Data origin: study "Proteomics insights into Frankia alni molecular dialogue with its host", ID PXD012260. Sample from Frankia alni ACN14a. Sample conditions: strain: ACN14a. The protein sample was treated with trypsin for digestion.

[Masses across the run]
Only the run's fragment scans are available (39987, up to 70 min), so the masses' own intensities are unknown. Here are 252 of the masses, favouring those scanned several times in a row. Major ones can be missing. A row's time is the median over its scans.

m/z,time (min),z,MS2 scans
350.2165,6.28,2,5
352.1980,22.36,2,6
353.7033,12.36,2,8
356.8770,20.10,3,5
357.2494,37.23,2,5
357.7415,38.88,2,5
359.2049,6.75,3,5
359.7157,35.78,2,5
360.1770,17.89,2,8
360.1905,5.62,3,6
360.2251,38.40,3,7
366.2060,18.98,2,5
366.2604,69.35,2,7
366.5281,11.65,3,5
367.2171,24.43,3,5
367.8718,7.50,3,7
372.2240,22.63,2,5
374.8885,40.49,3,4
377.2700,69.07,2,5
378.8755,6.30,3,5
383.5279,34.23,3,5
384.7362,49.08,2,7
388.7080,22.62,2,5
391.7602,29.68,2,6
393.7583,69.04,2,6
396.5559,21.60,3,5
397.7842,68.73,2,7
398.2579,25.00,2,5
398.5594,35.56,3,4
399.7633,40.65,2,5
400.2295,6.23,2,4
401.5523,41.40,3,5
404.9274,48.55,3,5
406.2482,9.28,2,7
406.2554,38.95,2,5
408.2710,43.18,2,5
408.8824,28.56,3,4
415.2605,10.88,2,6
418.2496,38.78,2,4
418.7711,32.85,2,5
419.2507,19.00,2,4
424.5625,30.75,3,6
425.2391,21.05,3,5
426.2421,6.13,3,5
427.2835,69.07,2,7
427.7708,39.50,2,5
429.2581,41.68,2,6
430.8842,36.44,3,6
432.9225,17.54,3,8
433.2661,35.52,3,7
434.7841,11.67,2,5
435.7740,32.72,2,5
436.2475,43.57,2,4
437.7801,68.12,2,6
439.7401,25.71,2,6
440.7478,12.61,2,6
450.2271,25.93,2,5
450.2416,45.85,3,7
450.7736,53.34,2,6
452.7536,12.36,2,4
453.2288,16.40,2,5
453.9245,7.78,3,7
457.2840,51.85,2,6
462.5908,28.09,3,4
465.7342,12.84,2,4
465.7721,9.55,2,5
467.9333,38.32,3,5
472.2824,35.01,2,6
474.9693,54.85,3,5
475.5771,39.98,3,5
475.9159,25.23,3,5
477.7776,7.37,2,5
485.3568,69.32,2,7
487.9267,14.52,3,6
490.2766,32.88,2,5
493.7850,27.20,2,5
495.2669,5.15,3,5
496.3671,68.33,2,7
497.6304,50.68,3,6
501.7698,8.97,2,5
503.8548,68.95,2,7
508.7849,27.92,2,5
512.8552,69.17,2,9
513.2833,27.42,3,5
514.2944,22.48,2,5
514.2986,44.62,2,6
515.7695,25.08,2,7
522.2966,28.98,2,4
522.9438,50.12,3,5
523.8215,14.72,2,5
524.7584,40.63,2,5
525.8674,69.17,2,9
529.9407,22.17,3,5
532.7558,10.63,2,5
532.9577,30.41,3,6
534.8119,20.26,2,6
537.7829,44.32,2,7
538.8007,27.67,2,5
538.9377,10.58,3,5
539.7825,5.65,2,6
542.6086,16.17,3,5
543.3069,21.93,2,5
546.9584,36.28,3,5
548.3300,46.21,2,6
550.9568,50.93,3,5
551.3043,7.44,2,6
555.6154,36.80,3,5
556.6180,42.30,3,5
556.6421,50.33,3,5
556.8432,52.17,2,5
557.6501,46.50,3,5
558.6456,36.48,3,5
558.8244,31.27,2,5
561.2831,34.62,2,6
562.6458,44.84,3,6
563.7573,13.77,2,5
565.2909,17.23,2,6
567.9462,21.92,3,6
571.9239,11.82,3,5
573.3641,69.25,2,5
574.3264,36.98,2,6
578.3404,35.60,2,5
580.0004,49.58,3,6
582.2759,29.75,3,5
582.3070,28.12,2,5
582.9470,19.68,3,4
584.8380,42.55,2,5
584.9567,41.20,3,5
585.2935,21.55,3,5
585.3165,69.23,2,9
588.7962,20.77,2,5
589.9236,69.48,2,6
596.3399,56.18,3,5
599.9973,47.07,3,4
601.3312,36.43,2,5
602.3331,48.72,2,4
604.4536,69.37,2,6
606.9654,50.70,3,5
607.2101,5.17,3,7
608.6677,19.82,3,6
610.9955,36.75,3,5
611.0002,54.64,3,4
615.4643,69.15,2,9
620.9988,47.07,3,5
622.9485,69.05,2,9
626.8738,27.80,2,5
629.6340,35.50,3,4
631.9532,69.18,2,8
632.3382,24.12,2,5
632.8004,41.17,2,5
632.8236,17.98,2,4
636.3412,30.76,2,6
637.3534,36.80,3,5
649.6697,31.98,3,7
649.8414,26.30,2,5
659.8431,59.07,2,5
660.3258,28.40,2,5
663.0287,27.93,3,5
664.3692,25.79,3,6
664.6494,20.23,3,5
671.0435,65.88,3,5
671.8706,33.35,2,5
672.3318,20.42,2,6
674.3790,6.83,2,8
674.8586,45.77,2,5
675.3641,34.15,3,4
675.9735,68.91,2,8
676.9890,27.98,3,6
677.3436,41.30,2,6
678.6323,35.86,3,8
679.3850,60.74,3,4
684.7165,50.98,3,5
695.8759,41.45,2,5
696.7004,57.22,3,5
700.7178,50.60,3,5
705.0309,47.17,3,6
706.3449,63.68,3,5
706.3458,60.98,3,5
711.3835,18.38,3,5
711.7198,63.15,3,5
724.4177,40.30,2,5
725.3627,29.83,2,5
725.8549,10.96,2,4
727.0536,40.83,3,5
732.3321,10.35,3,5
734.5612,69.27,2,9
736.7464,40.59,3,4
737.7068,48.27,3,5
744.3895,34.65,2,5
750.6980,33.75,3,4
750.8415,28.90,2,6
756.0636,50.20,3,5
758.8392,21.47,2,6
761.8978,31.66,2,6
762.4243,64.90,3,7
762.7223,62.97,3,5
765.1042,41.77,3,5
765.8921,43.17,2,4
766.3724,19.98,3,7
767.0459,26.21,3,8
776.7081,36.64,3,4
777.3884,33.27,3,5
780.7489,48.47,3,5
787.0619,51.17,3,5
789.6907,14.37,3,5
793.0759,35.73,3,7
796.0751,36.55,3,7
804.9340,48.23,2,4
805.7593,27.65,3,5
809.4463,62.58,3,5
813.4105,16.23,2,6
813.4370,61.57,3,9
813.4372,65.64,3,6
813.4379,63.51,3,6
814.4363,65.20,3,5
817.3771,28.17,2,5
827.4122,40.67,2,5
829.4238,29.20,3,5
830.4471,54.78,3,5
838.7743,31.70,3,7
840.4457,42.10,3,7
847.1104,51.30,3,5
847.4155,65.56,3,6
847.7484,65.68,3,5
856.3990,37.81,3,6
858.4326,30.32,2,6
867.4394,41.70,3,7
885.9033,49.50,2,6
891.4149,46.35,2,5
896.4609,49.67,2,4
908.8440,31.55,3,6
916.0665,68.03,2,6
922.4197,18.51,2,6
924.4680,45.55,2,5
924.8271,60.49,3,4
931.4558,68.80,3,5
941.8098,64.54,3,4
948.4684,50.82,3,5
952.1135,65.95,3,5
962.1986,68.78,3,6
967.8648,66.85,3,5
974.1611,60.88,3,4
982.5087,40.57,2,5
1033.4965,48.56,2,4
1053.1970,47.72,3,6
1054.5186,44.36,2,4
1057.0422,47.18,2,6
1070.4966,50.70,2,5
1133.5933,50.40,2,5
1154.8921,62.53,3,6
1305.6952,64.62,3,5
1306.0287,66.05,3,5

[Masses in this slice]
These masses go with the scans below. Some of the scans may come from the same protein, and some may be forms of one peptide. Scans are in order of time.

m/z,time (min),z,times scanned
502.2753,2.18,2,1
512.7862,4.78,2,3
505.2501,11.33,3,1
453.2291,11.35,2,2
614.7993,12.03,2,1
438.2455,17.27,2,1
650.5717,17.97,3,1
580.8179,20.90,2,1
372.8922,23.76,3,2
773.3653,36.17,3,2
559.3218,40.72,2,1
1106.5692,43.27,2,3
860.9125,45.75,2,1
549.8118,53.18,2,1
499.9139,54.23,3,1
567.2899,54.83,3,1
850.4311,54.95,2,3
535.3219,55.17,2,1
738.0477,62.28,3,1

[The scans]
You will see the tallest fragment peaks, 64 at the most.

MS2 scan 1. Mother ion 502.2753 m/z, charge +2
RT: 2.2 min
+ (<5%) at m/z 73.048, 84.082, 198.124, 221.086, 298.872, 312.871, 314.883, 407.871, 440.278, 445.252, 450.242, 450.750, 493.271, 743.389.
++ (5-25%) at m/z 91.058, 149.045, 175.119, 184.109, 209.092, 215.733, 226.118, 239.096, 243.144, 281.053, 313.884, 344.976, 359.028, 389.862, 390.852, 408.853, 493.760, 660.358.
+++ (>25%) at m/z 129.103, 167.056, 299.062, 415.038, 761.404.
Proposed sequence: NKTGYHKR
Estimated confidence: confident, 99%
Protein: 50S ribosomal protein L21 (rplU, Q0RPF8)
Peak annotations:
- y6, 761.404
- y5, 660.358
- b2, 243.144
- p-17^2+, 493.760
- b2-17, 226.118
- y1, 175.119
- K-17 immonium, 84.082
- p-18^2+, 493.271
- y6-18, 743.389
- y7^2+, 445.252
- y3, 440.278

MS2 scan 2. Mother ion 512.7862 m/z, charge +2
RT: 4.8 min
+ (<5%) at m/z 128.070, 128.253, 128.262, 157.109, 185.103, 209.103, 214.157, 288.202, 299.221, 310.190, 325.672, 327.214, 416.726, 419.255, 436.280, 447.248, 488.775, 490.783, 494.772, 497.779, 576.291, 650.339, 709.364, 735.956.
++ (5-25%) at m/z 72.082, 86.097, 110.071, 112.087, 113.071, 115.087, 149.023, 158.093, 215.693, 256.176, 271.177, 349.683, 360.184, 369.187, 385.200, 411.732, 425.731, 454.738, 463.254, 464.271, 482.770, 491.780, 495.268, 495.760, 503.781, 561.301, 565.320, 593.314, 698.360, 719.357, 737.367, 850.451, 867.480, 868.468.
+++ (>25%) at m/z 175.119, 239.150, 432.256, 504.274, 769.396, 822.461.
Proposed sequence: VRAHEGSLR
Estimated confidence: confident, 99%
Protein: Anti-sigma factor antagonist (FRAAL6574, Q0RBI8)
Peak annotations:
- p-17^2+, 504.274
- y1, 175.119
- y7, 769.396
- b2-17, 239.150
- y4, 432.256
- a8, 822.461
- b5, 593.314
- y8-17^2+, 454.738
- b7^2+, 369.187
- y6, 698.360
- b2, 256.176
- b8, 850.451
- p-18^2+, 503.781
- y7^2+, 385.200
- b7-18^2+, 360.184
- y6^2+, 349.683
- R-17 immonium, 112.087
- y5, 561.301
- L/I immonium, 86.097
- b4, 464.271
- b7, 737.367
- y8^2+, 463.254
- V immonium, 72.082
- y1-17, 158.093
- a5, 565.320
- b8^2+, 425.731
- y2-17, 271.177
- b7-18, 719.357
- H immonium, 110.071
- y1-18, 157.109
- b8-18^2+, 416.726
- b3, 327.214
- int(AH), 209.103
- b4-17, 447.248
- y2, 288.202
- b6, 650.339
- b6^2+, 325.672
- a3, 299.221
- b3-17, 310.190
- b5-17, 576.291
- a4, 436.280

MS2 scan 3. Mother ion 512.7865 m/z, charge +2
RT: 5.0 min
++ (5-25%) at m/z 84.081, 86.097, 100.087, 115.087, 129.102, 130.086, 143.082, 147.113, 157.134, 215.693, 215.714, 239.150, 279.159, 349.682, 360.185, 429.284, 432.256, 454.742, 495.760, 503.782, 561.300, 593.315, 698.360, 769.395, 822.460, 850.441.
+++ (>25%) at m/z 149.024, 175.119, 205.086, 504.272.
Same precursor as scan 2 and at about the same time. The peaks in common include that scan's b5, y1, y4, y5, y6, y6^2+ and y7.
Proposed sequence: VRAHEGSLR
Estimated confidence: confident, 99%
Protein: Anti-sigma factor antagonist (FRAAL6574, Q0RBI8)
Peak annotations:
- y1, 175.119
- p-17^2+, 504.272
- b2-17, 239.150
- y4, 432.256
- y7, 769.395
- b5, 593.315
- b7-18^2+, 360.185
- y6^2+, 349.682
- p-18^2+, 503.782
- y5, 561.300
- y6, 698.360
- y8-17^2+, 454.742
- L/I immonium, 86.097

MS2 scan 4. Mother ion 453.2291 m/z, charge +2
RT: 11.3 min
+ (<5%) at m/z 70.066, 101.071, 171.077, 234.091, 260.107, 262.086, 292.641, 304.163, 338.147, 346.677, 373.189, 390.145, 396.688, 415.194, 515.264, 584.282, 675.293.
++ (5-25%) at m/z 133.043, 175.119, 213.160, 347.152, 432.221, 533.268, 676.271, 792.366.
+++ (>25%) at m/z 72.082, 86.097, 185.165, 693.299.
Proposed sequence: LVC(+57.02)TQER
Estimated confidence: confident, 99%
Protein: Anti-sigma factor antagonist (FRAAL6574, Q0RBI8)
Peak annotations:
- a2, 185.165
- y5, 693.299
- L/I immonium, 86.097
- V immonium, 72.082
- y4, 533.268
- b2, 213.160
- C(cam) immonium, 133.043
- y1, 175.119
- y3, 432.221
- y5^2+, 347.152
- y6, 792.366
- y5-17, 676.271
- y5-18^2+, 338.147
- y2, 304.163
- b5-18, 584.282
- y5-18, 675.293
- int(C(+57.02)T), 262.086
- int(C(+57.02)T-28), 234.091
- int(VC(+57.02)), 260.107
- y6^2+, 396.688
- y3-17, 415.194
- Q immonium, 101.071
- b3, 373.189
- int(C(+57.02)TQ), 390.145

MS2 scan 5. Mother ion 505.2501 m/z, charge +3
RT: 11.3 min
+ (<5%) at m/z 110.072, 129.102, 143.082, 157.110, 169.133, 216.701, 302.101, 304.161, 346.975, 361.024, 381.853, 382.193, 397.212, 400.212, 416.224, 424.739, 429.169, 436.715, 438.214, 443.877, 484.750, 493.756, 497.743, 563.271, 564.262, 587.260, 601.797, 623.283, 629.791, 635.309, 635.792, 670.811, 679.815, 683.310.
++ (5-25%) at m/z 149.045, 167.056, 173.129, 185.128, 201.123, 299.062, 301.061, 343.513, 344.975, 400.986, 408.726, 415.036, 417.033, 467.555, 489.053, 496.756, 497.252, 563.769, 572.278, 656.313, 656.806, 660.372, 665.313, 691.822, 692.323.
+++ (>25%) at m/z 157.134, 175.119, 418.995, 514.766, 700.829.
Proposed sequence: LAADDPDRAERER
Estimated confidence: confident, 99%
Protein: TetR family transcriptional regulatory protein (FRAAL3563, Q0RJV4)
Peak annotations:
- y8^2+, 514.766
- a2, 157.134
- y1, 175.119
- y12^2+, 700.829
- b2, 185.128
- y11^2+, 665.313
- y6^2+, 408.726
- y12-17^2+, 692.323
- y12-18^2+, 691.822
- y9^2+, 572.278
- y9-17^2+, 563.769
- y12^3+, 467.555
- y11^3+, 443.877
- y10^2+, 629.791
- y9-18^2+, 563.271
- y1-18, 157.110
- y2, 304.161
- y6-17^2+, 400.212
- int(ADD), 302.101

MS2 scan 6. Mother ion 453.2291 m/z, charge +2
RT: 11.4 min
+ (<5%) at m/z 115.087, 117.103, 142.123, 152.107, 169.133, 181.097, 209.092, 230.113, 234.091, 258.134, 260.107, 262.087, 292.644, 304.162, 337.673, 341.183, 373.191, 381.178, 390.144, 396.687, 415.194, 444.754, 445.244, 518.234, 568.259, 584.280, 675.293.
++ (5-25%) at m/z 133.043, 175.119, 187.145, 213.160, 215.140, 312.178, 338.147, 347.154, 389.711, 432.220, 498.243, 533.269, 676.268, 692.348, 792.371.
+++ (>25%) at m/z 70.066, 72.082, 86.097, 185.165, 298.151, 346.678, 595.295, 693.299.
Same precursor as scan 4 and at about the same time. Shared peaks include scan 4's y1, y2, y3, y4, y5, y5^2+, y6 and y6^2+.
Proposed sequence: LVC(+57.02)TQER
Estimated confidence: confident, 99%
Protein: Anti-sigma factor antagonist (FRAAL6574, Q0RBI8)
Peak annotations:
- a2, 185.165
- y5, 693.299
- L/I immonium, 86.097
- V immonium, 72.082
- y4, 533.269
- y1, 175.119
- b2, 213.160
- C(cam) immonium, 133.043
- y3, 432.220
- y6, 792.371
- y5-17, 676.268
- y5^2+, 347.154
- y5-18^2+, 338.147
- y2, 304.162
- y5-18, 675.293
- y3-17, 415.194
- int(C(+57.02)T), 262.087
- y6^2+, 396.687
- int(C(+57.02)T-28), 234.091
- int(C(+57.02)TQ), 390.144
- int(VC(+57.02)), 260.107
- int(TQ), 230.113
- b3, 373.191
- y4-18^2+, 258.134

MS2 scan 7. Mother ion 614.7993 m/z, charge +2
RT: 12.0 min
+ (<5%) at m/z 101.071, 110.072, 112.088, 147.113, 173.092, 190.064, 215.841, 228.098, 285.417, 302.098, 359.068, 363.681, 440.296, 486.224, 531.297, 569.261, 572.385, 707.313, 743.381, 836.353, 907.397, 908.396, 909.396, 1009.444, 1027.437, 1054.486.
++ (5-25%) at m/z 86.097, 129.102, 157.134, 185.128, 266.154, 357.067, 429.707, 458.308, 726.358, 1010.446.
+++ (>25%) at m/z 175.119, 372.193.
Compared with scan 5, the neutral mass is about 285.14 Da lighter. Shared peaks include that scan's b2 and y1. Shifted by that mass, divided by the ion's charge: scan 5's y8^2+ to 372.193 (y6^2+ here), y9^2+ to 429.707 (y7^2+ here).
Proposed sequence: LAADDPDRAER
Estimated confidence: confident, 98%
Protein: TetR family transcriptional regulatory protein (FRAAL3563, Q0RJV4)
Peak annotations:
- y6^2+, 372.193
- y1, 175.119
- y7^2+, 429.707
- b2, 185.128
- a2, 157.134
- y6-17, 726.358
- L/I immonium, 86.097
- y4, 531.297
- y9-17, 1027.437
- y6-17^2+, 363.681
- R-17 immonium, 112.088
- b10, 1054.486
- int(ADD), 302.098
- b5, 486.224
- y6, 743.381

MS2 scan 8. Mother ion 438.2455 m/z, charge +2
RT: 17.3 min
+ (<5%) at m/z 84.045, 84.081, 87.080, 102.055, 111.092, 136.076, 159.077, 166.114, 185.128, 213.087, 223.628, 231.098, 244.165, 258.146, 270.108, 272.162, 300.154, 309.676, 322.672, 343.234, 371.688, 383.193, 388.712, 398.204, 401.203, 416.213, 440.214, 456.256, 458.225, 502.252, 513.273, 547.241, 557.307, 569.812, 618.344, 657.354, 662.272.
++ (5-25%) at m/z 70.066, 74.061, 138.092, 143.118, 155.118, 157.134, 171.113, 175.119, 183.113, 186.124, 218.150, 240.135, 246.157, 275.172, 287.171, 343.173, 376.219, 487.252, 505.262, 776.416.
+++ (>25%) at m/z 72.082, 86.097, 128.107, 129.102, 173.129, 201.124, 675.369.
Proposed sequence: VTGIETGKA
Estimated confidence: confident, 99%
Protein: 50S ribosomal protein L21 (rplU, Q0RPF8)
Peak annotations:
- V immonium, 72.082
- a2, 173.129
- L/I immonium, 86.097
- b2, 201.124
- y7, 675.369
- y4, 376.219
- int(GK), 186.124
- y5, 505.262
- y3, 275.172
- b3-18, 240.135
- y2, 218.150
- int(GI-28), 143.118
- int(TGK), 287.171
- y5-18, 487.252
- y8, 776.416
- T immonium, 74.061
- int(GI), 171.113
- b2-18, 183.113
- int(TGIE), 401.203
- int(GIE), 300.154
- y6, 618.344
- int(ET-18), 213.087
- b3, 258.146
- int(TG), 159.077
- int(TGI), 272.162
- y8^2+, 388.712
- y7-18, 657.354
- int(ET), 231.098
- int(ETGK), 416.213
- E-18 immonium, 84.045
- y6^2+, 309.676
- K-17 immonium, 84.081
- E immonium, 102.055

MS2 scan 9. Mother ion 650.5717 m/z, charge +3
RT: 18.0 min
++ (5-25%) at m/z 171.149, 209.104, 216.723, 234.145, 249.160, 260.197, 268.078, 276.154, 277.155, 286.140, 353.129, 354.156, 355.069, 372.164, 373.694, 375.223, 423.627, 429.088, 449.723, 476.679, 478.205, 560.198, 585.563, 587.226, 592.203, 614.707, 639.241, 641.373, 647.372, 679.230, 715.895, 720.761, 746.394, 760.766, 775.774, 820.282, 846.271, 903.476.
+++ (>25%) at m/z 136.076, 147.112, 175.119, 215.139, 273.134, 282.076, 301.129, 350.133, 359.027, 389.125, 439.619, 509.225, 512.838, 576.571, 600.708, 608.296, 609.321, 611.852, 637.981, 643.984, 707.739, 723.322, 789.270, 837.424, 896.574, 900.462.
Proposed sequence: no reliable match

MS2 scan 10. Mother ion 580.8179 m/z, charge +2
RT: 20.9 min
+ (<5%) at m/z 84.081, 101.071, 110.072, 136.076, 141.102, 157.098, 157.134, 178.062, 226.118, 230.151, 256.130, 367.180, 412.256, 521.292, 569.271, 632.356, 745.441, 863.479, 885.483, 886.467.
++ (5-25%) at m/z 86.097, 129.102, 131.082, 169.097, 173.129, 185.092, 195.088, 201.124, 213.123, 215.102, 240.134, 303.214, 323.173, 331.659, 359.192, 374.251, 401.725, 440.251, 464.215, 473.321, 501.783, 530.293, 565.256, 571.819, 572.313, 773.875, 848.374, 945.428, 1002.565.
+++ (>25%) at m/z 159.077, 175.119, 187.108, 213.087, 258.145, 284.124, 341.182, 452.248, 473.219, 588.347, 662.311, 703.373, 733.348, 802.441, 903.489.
Proposed sequence: TGVTVDDVAKR
Estimated confidence: confident, 99%
Protein: Glycine dehydrogenase (decarboxylating) (gcvP, Q0RBX3)
Peak annotations:
- y8, 903.489
- y6, 703.373
- y7, 802.441
- b2, 159.077
- y1, 175.119
- y8^2+, 452.248
- b3, 258.145
- y5, 588.347
- b4-18, 341.182
- int(VT-28), 173.129
- int(VT), 201.124
- y4, 473.321
- b4, 359.192
- y9^2+, 501.783
- int(GV-28), 129.102
- y3, 374.251
- y7^2+, 401.725
- y10^2+, 530.293
- b3-18, 240.134
- b5-18, 440.251
- a2, 131.082
- y9, 1002.565
- y2, 303.214
- y10-18^2+, 521.292
- y8-17, 886.467
- a3, 230.151
- K-17 immonium, 84.081
- int(GV), 157.098
- y8-18, 885.483
Probable co-eluting peptide: DVPDAPSTSDR (2+), giving b2 215.102, y5 565.256, y6 662.311, y7 733.348, y8 848.374, y9 945.428

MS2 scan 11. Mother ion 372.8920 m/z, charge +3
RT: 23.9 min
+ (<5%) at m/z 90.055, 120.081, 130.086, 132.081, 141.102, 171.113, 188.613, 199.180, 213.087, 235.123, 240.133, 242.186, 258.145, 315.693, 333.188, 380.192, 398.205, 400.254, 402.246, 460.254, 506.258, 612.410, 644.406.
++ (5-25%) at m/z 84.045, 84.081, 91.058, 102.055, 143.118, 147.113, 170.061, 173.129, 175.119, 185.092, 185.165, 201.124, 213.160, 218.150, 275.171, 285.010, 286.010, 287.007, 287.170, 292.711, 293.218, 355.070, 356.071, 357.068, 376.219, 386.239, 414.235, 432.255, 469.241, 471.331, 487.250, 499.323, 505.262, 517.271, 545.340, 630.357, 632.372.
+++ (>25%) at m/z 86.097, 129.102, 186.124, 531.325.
Compared with scan 8, the neutral mass is about 241.18 Da heavier. Shared peaks include that scan's y2, y3, y4 and y5. Moved by the same mass: scan 8's b3 to 499.323 (b5 here).
Proposed sequence: LKVTGIETGKA
Estimated confidence: confident, 98%
Protein: 50S ribosomal protein L21 (rplU, Q0RPF8)
Peak annotations:
- L/I immonium, 86.097
- K-17 immonium, 84.081
- b5, 499.323
- y4, 376.219
- E immonium, 102.055
- y3, 275.171
- y5-18, 487.250
- y5, 505.262
- y2-17, 201.124
- y2, 218.150
- E-18 immonium, 84.045
- a5, 471.331
- int(KVTG), 386.239
- int(TGK), 287.170
- b2, 242.186
- b6, 612.410
- y1, 90.055
- y3-17, 258.145
- y4^2+, 188.613
Probable co-eluting peptide: VLVVASR (2+), giving y1 175.119, b2 213.160, y3 333.188, y4 432.255, y5 531.325, y6 644.406

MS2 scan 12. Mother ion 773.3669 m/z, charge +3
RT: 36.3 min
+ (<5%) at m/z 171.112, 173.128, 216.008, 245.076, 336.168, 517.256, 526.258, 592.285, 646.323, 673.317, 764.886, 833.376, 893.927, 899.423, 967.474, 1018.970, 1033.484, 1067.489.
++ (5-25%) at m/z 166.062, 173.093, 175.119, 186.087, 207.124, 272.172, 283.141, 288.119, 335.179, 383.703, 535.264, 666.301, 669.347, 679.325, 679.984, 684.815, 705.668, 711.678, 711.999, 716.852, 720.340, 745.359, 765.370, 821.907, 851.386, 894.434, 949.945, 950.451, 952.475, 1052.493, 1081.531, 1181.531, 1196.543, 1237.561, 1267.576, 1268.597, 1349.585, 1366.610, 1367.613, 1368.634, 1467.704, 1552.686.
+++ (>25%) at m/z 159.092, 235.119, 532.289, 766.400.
Proposed sequence: NAPHTAQMVTADEWPHPYPR
Estimated confidence: confident, 99%
Protein: Glycine dehydrogenase (decarboxylating) (gcvP, Q0RBX3)
Peak annotations:
- y6, 766.400
- y4, 532.289
- int(PH), 235.119
- W immonium, 159.092
- y11, 1368.634
- y6^2+, 383.703
- b9, 950.451
- y7, 952.475
- y5^2+, 335.179
- y5, 669.347
- y2, 272.172
- b8, 851.386
- b13 isotope, 1367.613
- int(PH-28), 207.124
- y9, 1196.543
- b13, 1366.610
- y10, 1267.576
- y1, 175.119
- b7, 720.340
- y8, 1081.531
- int(TAD), 288.119
- y11^2+, 684.815
- b12, 1237.561
- b3, 283.141
- y16^2+, 949.945
- b2, 186.087
- int(PHTAQM), 666.301
- y17^3+, 679.325
- y12, 1467.704
- int(TA), 173.093
- b13-17, 1349.585
- int(PHTAQ), 535.264
- b14, 1552.686
- b6, 592.285
- b10-18, 1033.484
- int(PHT), 336.168
- int(DE), 245.076
- y15^2+, 899.423
- b10^2+, 526.258
- b8-18, 833.376

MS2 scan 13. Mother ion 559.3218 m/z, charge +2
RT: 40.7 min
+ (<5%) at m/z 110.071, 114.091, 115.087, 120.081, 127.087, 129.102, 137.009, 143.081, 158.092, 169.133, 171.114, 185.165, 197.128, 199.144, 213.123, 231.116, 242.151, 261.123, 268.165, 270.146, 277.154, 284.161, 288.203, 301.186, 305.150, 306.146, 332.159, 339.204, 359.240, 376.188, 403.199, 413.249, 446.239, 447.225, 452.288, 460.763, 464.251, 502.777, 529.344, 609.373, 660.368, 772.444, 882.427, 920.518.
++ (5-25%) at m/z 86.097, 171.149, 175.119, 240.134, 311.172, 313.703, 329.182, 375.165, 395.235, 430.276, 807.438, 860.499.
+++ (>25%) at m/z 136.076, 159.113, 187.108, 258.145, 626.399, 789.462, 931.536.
Proposed sequence: SVAAYPVAALR
Estimated confidence: confident, 99%
Protein: Glycine dehydrogenase (decarboxylating) (gcvP, Q0RBX3)
Peak annotations:
- y6, 626.399
- a2, 159.113
- b2, 187.108
- b3, 258.145
- y9, 931.536
- y7, 789.462
- Y immonium, 136.076
- y8, 860.499
- y6^2+, 313.703
- b4, 329.182
- y1, 175.119
- L/I immonium, 86.097
- b4-18, 311.172
- y4, 430.276
- b3-18, 240.134
- y7^2+, 395.235
- y5, 529.344
- a4, 301.186
- int(PV), 197.128
- int(PVAA), 339.204
- int(AA), 143.081
- int(VA), 171.114
- int(PVA), 268.165
- int(PV-28), 169.133
- y6-17, 609.373
- int(AAY), 306.146
- int(YP), 261.123
- y3, 359.240
- y2, 288.203
- int(AA-28), 115.087
- int(AAYP), 403.199
- int(VAA), 242.151
- y1-17, 158.092
- y4-17, 413.249
- int(AYP), 332.159
- int(PVAAL), 452.288

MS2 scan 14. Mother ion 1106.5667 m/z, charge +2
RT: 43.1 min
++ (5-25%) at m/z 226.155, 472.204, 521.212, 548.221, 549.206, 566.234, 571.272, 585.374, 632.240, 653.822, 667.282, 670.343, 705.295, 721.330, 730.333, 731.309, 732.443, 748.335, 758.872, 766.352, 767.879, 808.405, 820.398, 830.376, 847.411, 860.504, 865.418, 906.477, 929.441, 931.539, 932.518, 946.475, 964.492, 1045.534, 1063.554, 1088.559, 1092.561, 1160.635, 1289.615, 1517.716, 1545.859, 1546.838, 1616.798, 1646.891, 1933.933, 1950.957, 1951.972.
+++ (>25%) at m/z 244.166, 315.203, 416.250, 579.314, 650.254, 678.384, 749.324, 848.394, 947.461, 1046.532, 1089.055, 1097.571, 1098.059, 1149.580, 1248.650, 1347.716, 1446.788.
Proposed sequence: QEGNHTVVVVGGEIDVYTAPK
Estimated confidence: confident, 99%
Protein: Anti-sigma factor antagonist (FRAAL6574, Q0RBI8)
Peak annotations:
- y2, 244.166
- p-17^2+, 1098.059
- y11, 1149.580
- y12, 1248.650
- p-18^2+, 1097.571
- y13, 1347.716
- b8-17, 848.394
- y14, 1446.788
- b9-17, 947.461
- b10-17, 1046.532
- b7-17, 749.324
- y5, 579.314
- b6-17, 650.254
- y6, 678.384
- y4, 416.250
- y3, 315.203
- y15, 1545.859
- b9, 964.492
- b10, 1063.554
- b7, 766.352
- b5-17, 549.206
- y16, 1646.891
- b8, 865.418
- b15-17, 1517.716
- b7-18, 748.335
- y2-18, 226.155
- b6, 667.282
- b15^2+, 767.879
- b8-18, 847.411
- y10, 1092.561
- b9-18, 946.475
- b19-18 isotope, 1951.972
- b15-18^2+, 758.872
- b10-18, 1045.534
- b5, 566.234
- b5-18, 548.221
- b16-18^2+, 808.405
- b13^2+, 653.822
- b19-18, 1950.957
- b16-17, 1616.798
- b13-17, 1289.615

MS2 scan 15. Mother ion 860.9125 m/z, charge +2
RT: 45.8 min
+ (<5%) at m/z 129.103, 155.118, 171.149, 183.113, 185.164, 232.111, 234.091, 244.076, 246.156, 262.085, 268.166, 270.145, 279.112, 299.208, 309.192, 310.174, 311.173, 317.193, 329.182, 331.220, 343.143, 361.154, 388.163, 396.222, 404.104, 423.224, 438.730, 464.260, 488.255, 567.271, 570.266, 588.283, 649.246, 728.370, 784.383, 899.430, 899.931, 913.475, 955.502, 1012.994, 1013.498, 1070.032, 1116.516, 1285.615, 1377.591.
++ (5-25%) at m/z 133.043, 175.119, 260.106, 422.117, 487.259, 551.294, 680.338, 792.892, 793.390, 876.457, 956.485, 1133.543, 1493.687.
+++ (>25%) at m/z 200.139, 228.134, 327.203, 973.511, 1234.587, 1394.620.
Proposed sequence: NLVC(+57.02)TC(+57.02)PPVESFAAR
Estimated confidence: confident, 99%
Protein: Glycine dehydrogenase (decarboxylating) (gcvP, Q0RBX3)
Peak annotations:
- y9, 973.511
- y12, 1394.620
- b2, 228.134
- a2, 200.139
- b3, 327.203
- y11, 1234.587
- y10, 1133.543
- y9^2+, 487.259
- y8, 876.457
- y5, 551.294
- y1, 175.119
- y13, 1493.687
- int(VC(+57.02)), 260.106
- C(cam) immonium, 133.043
- y9-17, 956.485
- int(C(+57.02)TC(+57.02)), 422.117
- y6, 680.338
- b3-18, 309.192
- int(C(+57.02)TC(+57.02)-18), 404.104
- int(C(+57.02)T), 262.085
- b3-17, 310.174
- b5-18, 570.266
- y12-17, 1377.591
- int(PPVE), 423.224
- y3, 317.193
- a3, 299.208
- y2, 246.156
- int(VC(+57.02)T), 361.154
- y10^2+, 567.271
- y9-18, 955.502
- b5, 588.283
- y4, 464.260
- int(VC(+57.02)T-18), 343.143
- int(VC(+57.02)-28), 232.111
- y10-17, 1116.516
- int(C(+57.02)T-18), 244.076
- int(C(+57.02)T-28), 234.091
- y8^2+, 438.730

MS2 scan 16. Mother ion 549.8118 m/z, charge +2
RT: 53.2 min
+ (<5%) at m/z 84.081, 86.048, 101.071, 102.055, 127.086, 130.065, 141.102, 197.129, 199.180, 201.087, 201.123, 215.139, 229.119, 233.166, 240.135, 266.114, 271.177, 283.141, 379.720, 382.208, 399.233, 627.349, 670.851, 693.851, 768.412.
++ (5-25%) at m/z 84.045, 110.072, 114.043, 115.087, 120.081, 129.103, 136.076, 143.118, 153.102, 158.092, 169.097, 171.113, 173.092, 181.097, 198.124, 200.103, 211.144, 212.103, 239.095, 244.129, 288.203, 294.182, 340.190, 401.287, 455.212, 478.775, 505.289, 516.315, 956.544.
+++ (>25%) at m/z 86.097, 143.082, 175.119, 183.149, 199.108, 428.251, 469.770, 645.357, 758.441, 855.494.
Proposed sequence: AATPLEDILR
Estimated confidence: confident, 99%
Protein: TetR family transcriptional regulatory protein (FRAAL3563, Q0RJV4)
Peak annotations:
- y7, 855.494
- y7^2+, 428.251
- y5, 645.357
- L/I immonium, 86.097
- y6, 758.441
- b2, 143.082
- int(PL-28), 183.149
- y1, 175.119
- y8-18^2+, 469.770
- int(TP), 199.108
- y3, 401.287
- a2, 115.087
- b3, 244.129
- y4, 516.315
- int(PL), 211.144
- int(TP-28), 171.113
- E-18 immonium, 84.045
- y8^2+, 478.775
- int(AT), 173.092
- int(TP-18), 181.097
- y2, 288.203
- y9-18^2+, 505.289
- y8, 956.544
- int(PLED), 455.212
- y1-17, 158.092
- y6^2+, 379.720
- y5-18, 627.349
- E immonium, 102.055
- y2-17, 271.177
- int(DI), 229.119
- int(DI-28), 201.123

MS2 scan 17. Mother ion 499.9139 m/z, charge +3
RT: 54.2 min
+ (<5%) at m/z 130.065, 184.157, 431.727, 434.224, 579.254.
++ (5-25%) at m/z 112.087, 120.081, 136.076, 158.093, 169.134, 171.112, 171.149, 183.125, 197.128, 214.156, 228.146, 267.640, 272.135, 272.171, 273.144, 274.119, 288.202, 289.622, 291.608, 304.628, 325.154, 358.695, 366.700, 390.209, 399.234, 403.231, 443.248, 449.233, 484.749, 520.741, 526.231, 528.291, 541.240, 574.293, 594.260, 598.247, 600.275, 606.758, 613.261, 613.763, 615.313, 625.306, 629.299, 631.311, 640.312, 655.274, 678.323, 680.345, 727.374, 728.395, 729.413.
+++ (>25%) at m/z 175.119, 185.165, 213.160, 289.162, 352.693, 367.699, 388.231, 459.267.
Proposed sequence: IVSSEDAQSRSYR
Estimated confidence: doubtful, 35%
Protein: Uncharacterized protein (FRAAL0214, Q0RU52), if the peptide is right
Peak annotations:
- a2, 185.165
- b2, 213.160
- y1, 175.119
- R-17 immonium, 112.087
- Y immonium, 136.076
- y1-17, 158.093
- y7^2+, 434.224

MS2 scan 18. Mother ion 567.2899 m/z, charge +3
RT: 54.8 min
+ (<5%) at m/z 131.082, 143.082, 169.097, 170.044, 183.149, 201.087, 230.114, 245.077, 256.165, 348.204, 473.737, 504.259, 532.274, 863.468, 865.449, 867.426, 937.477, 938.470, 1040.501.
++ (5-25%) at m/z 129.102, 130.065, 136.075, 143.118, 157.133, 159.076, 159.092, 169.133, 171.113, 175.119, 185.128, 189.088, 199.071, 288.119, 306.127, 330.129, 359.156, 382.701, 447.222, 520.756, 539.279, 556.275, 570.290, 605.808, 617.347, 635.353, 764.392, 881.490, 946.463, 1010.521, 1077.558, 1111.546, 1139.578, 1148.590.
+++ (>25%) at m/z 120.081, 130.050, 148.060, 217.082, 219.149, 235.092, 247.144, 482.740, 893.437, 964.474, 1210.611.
Proposed sequence: VFPIHSSIEEALAASE
Estimated confidence: confident, 99%
Protein: Anti-sigma factor antagonist (FRAAL6574, Q0RBI8)
Peak annotations:
- y1, 148.060
- y2, 235.092
- a2, 219.149
- F immonium, 120.081
- b2, 247.144
- b11, 1210.611
- y2-18, 217.082
- y1-18, 130.050
- b10^2+, 570.290
- b10, 1139.578
- y3-18, 288.119
- b11^2+, 605.808
- int(AL), 185.128
- int(AS), 159.076
- int(AL-28), 157.133
- int(EEA), 330.129
- b9, 1010.521
- y4-18, 359.156
- y3, 306.127
- b8, 881.490
- int(PIHSSI), 635.353
- int(PIH), 348.204
- int(EA), 201.087
- int(AS-28), 131.082
- int(AA), 143.082
- int(ALA), 256.165
- int(AAS), 230.114

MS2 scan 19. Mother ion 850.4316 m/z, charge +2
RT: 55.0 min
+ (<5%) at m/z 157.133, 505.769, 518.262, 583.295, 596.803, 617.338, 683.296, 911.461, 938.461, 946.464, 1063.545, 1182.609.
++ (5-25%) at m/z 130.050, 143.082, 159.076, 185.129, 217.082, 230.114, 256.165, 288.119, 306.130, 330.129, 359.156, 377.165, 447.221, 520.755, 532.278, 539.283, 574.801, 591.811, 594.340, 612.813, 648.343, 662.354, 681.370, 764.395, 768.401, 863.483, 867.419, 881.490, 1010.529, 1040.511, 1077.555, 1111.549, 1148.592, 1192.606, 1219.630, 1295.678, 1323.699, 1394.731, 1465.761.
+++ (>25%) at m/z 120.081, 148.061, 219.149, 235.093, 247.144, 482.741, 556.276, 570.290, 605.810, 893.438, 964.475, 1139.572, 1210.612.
Same neutral mass as scan 18, in a different charge state and at about the same time. Recurring here: scan 18's b9, b10, b10^2+, b11, b11^2+, y1, y2 and y3.
Proposed sequence: VFPIHSSIEEALAASE
Estimated confidence: confident, 99%
Protein: Anti-sigma factor antagonist (FRAAL6574, Q0RBI8)
Peak annotations:
- b11, 1210.612
- y2, 235.093
- b11^2+, 605.810
- a2, 219.149
- b10^2+, 570.290
- y1, 148.061
- b2, 247.144
- b10, 1139.572
- F immonium, 120.081
- b12, 1323.699
- y2-18, 217.082
- b13, 1394.731
- b8, 881.490
- int(AL), 185.129
- y3, 306.130
- y3-18, 288.119
- b9, 1010.529
- int(AS), 159.076
- y4-18, 359.156
- int(ALA), 256.165
- b5, 594.340
- b8-18, 863.483
- int(AAS), 230.114
- y4, 377.165
- b6, 681.370
- b11-18, 1192.606
- int(EEA), 330.129
- b7, 768.401
- b12^2+, 662.354
- y1-18, 130.050
- int(AA), 143.082
- b14, 1465.761
- a11, 1182.609
- b9^2+, 505.769
- int(AL-28), 157.133
- b11-18^2+, 596.803

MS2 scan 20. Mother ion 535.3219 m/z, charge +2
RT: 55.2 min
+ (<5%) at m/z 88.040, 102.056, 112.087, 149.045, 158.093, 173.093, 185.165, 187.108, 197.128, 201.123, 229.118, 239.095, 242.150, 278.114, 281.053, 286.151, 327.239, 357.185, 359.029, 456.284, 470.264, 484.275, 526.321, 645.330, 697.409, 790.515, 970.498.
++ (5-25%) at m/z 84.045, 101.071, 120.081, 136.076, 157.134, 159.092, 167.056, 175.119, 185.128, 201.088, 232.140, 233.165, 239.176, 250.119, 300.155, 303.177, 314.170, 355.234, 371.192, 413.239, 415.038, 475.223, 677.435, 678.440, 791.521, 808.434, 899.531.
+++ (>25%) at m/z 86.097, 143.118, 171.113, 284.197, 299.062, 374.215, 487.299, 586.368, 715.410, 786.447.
Proposed sequence: GILAEVLAAGR
Estimated confidence: confident, 99%
Protein: TetR family transcriptional regulatory protein (FRAAL3563, Q0RJV4)
Peak annotations:
- L/I immonium, 86.097
- y8, 786.447
- a2, 143.118
- y7, 715.410
- y5, 487.299
- b2, 171.113
- y6, 586.368
- b3, 284.197
- y4, 374.215
- y9, 899.531
- y1, 175.119
- int(LA), 185.128
- int(LA-28), 157.134
- y3, 303.177
- int(LAE), 314.170
- y2, 232.140
- int(AE), 201.088
- b4, 355.234
- int(AEV), 300.155
- E-18 immonium, 84.045
- int(LAEV), 413.239
- y1-17, 158.093
- b5, 484.275
- p-18^2+, 526.321
- int(EV-28), 201.123
- a5, 456.284
- a4, 327.239
- y3-17, 286.151
- E immonium, 102.056
- int(AE-28), 173.093
- y4-17, 357.185
- R-17 immonium, 112.087
- int(EV), 229.118

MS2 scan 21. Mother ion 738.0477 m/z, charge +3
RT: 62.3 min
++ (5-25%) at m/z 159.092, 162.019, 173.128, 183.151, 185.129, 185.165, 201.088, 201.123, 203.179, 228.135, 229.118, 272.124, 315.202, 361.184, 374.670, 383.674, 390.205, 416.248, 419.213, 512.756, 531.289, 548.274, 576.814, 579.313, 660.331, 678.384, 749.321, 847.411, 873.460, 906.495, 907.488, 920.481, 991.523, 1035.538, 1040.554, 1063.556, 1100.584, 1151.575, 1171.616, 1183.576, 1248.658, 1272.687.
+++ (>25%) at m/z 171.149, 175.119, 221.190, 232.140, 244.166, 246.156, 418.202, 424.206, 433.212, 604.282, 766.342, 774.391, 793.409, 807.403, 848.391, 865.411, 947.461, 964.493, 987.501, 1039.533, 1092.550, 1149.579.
The same neutral mass as scan 14, in a different charge state, but 19 min later. The peaks in common include that scan's y2, y3, y4, y5, y6, y10, y11 and y12.
Proposed sequence: QEGNHTVVVVGGEIDVYTAPK
Estimated confidence: confident, 99%
Protein: Anti-sigma factor antagonist (FRAAL6574, Q0RBI8)
Peak annotations:
- y11, 1149.579
- y7, 793.409
- b8, 865.411
- y2, 244.166
- b8-18^2+, 424.206
- b8-17, 848.391
- b9, 964.493
- b8^2+, 433.212
- b9-17, 947.461
- y10, 1092.550
- b7, 766.342
- y5, 579.313
- int(TV-28), 173.128
- y6, 678.384
- b8-18, 847.411
- y8, 906.495
- y9, 1035.538
- y4, 416.248
- b7-17, 749.321
- b7-18^2+, 374.670
- b7^2+, 383.674
- y3, 315.202
- b10, 1063.556
- y12, 1248.658
- int(TV), 201.123
- int(ID), 229.118

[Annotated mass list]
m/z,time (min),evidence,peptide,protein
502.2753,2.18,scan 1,NKTGYHKR,rplU
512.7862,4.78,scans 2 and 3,VRAHEGSLR,Anti-sigma factor antagonist (Q0RBI8)
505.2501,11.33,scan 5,LAADDPDRAERER,TetR family transcriptional regulatory protein (Q0RJV4)
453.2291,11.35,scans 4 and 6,LVC(+57.02)TQER,Anti-sigma factor antagonist (Q0RBI8)
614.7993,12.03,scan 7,LAADDPDRAER,TetR family transcriptional regulatory protein (Q0RJV4)
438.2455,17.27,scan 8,VTGIETGKA,rplU
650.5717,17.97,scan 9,unknown,-
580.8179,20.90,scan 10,TGVTVDDVAKR,gcvP
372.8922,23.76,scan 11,LKVTGIETGKA,rplU
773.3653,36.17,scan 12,NAPHTAQMVTADEWPHPYPR,gcvP
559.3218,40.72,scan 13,SVAAYPVAALR,gcvP
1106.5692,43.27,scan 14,QEGNHTVVVVGGEIDVYTAPK,Anti-sigma factor antagonist (Q0RBI8)
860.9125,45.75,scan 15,NLVC(+57.02)TC(+57.02)PPVESFAAR,gcvP
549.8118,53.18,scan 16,AATPLEDILR,TetR family transcriptional regulatory protein (Q0RJV4)
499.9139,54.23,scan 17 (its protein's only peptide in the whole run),IVSSEDAQSRSYR (only a guess),"Uncharacterized protein (Q0RU52), if the peptide is right (rests on one peptide)"
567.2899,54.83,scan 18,VFPIHSSIEEALAASE,Anti-sigma factor antagonist (Q0RBI8)
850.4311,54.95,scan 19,VFPIHSSIEEALAASE,Anti-sigma factor antagonist (Q0RBI8)
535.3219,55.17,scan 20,GILAEVLAAGR,TetR family transcriptional regulatory protein (Q0RJV4)
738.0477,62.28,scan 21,QEGNHTVVVVGGEIDVYTAPK,Anti-sigma factor antagonist (Q0RBI8)

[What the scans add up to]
- Scans 1, 8 and 11: 3 peptides of 50S ribosomal protein L21 (rplU, Q0RPF8). These scans cover residues 46-53 and 63-73 of its 73 residues.
- Scans 2, 3, 4, 6, 14, 18, 19 and 21: 4 peptides of Anti-sigma factor antagonist (FRAAL6574, Q0RBI8). These scans cover residues 9-29, 70-85 and 98-113 of its 113 residues.
- Scans 5, 7, 16 and 20: 4 peptides of TetR family transcriptional regulatory protein (FRAAL3563, Q0RJV4). These scans cover residues 4-16, 33-42 and 138-148 of its 211 residues.
- Scans 10, 12, 13 and 15: 4 peptides of Glycine dehydrogenase (decarboxylating) (gcvP, Q0RBX3). These scans cover residues 901-911, 974-1004 and 1023-1037 of its 1048 residues.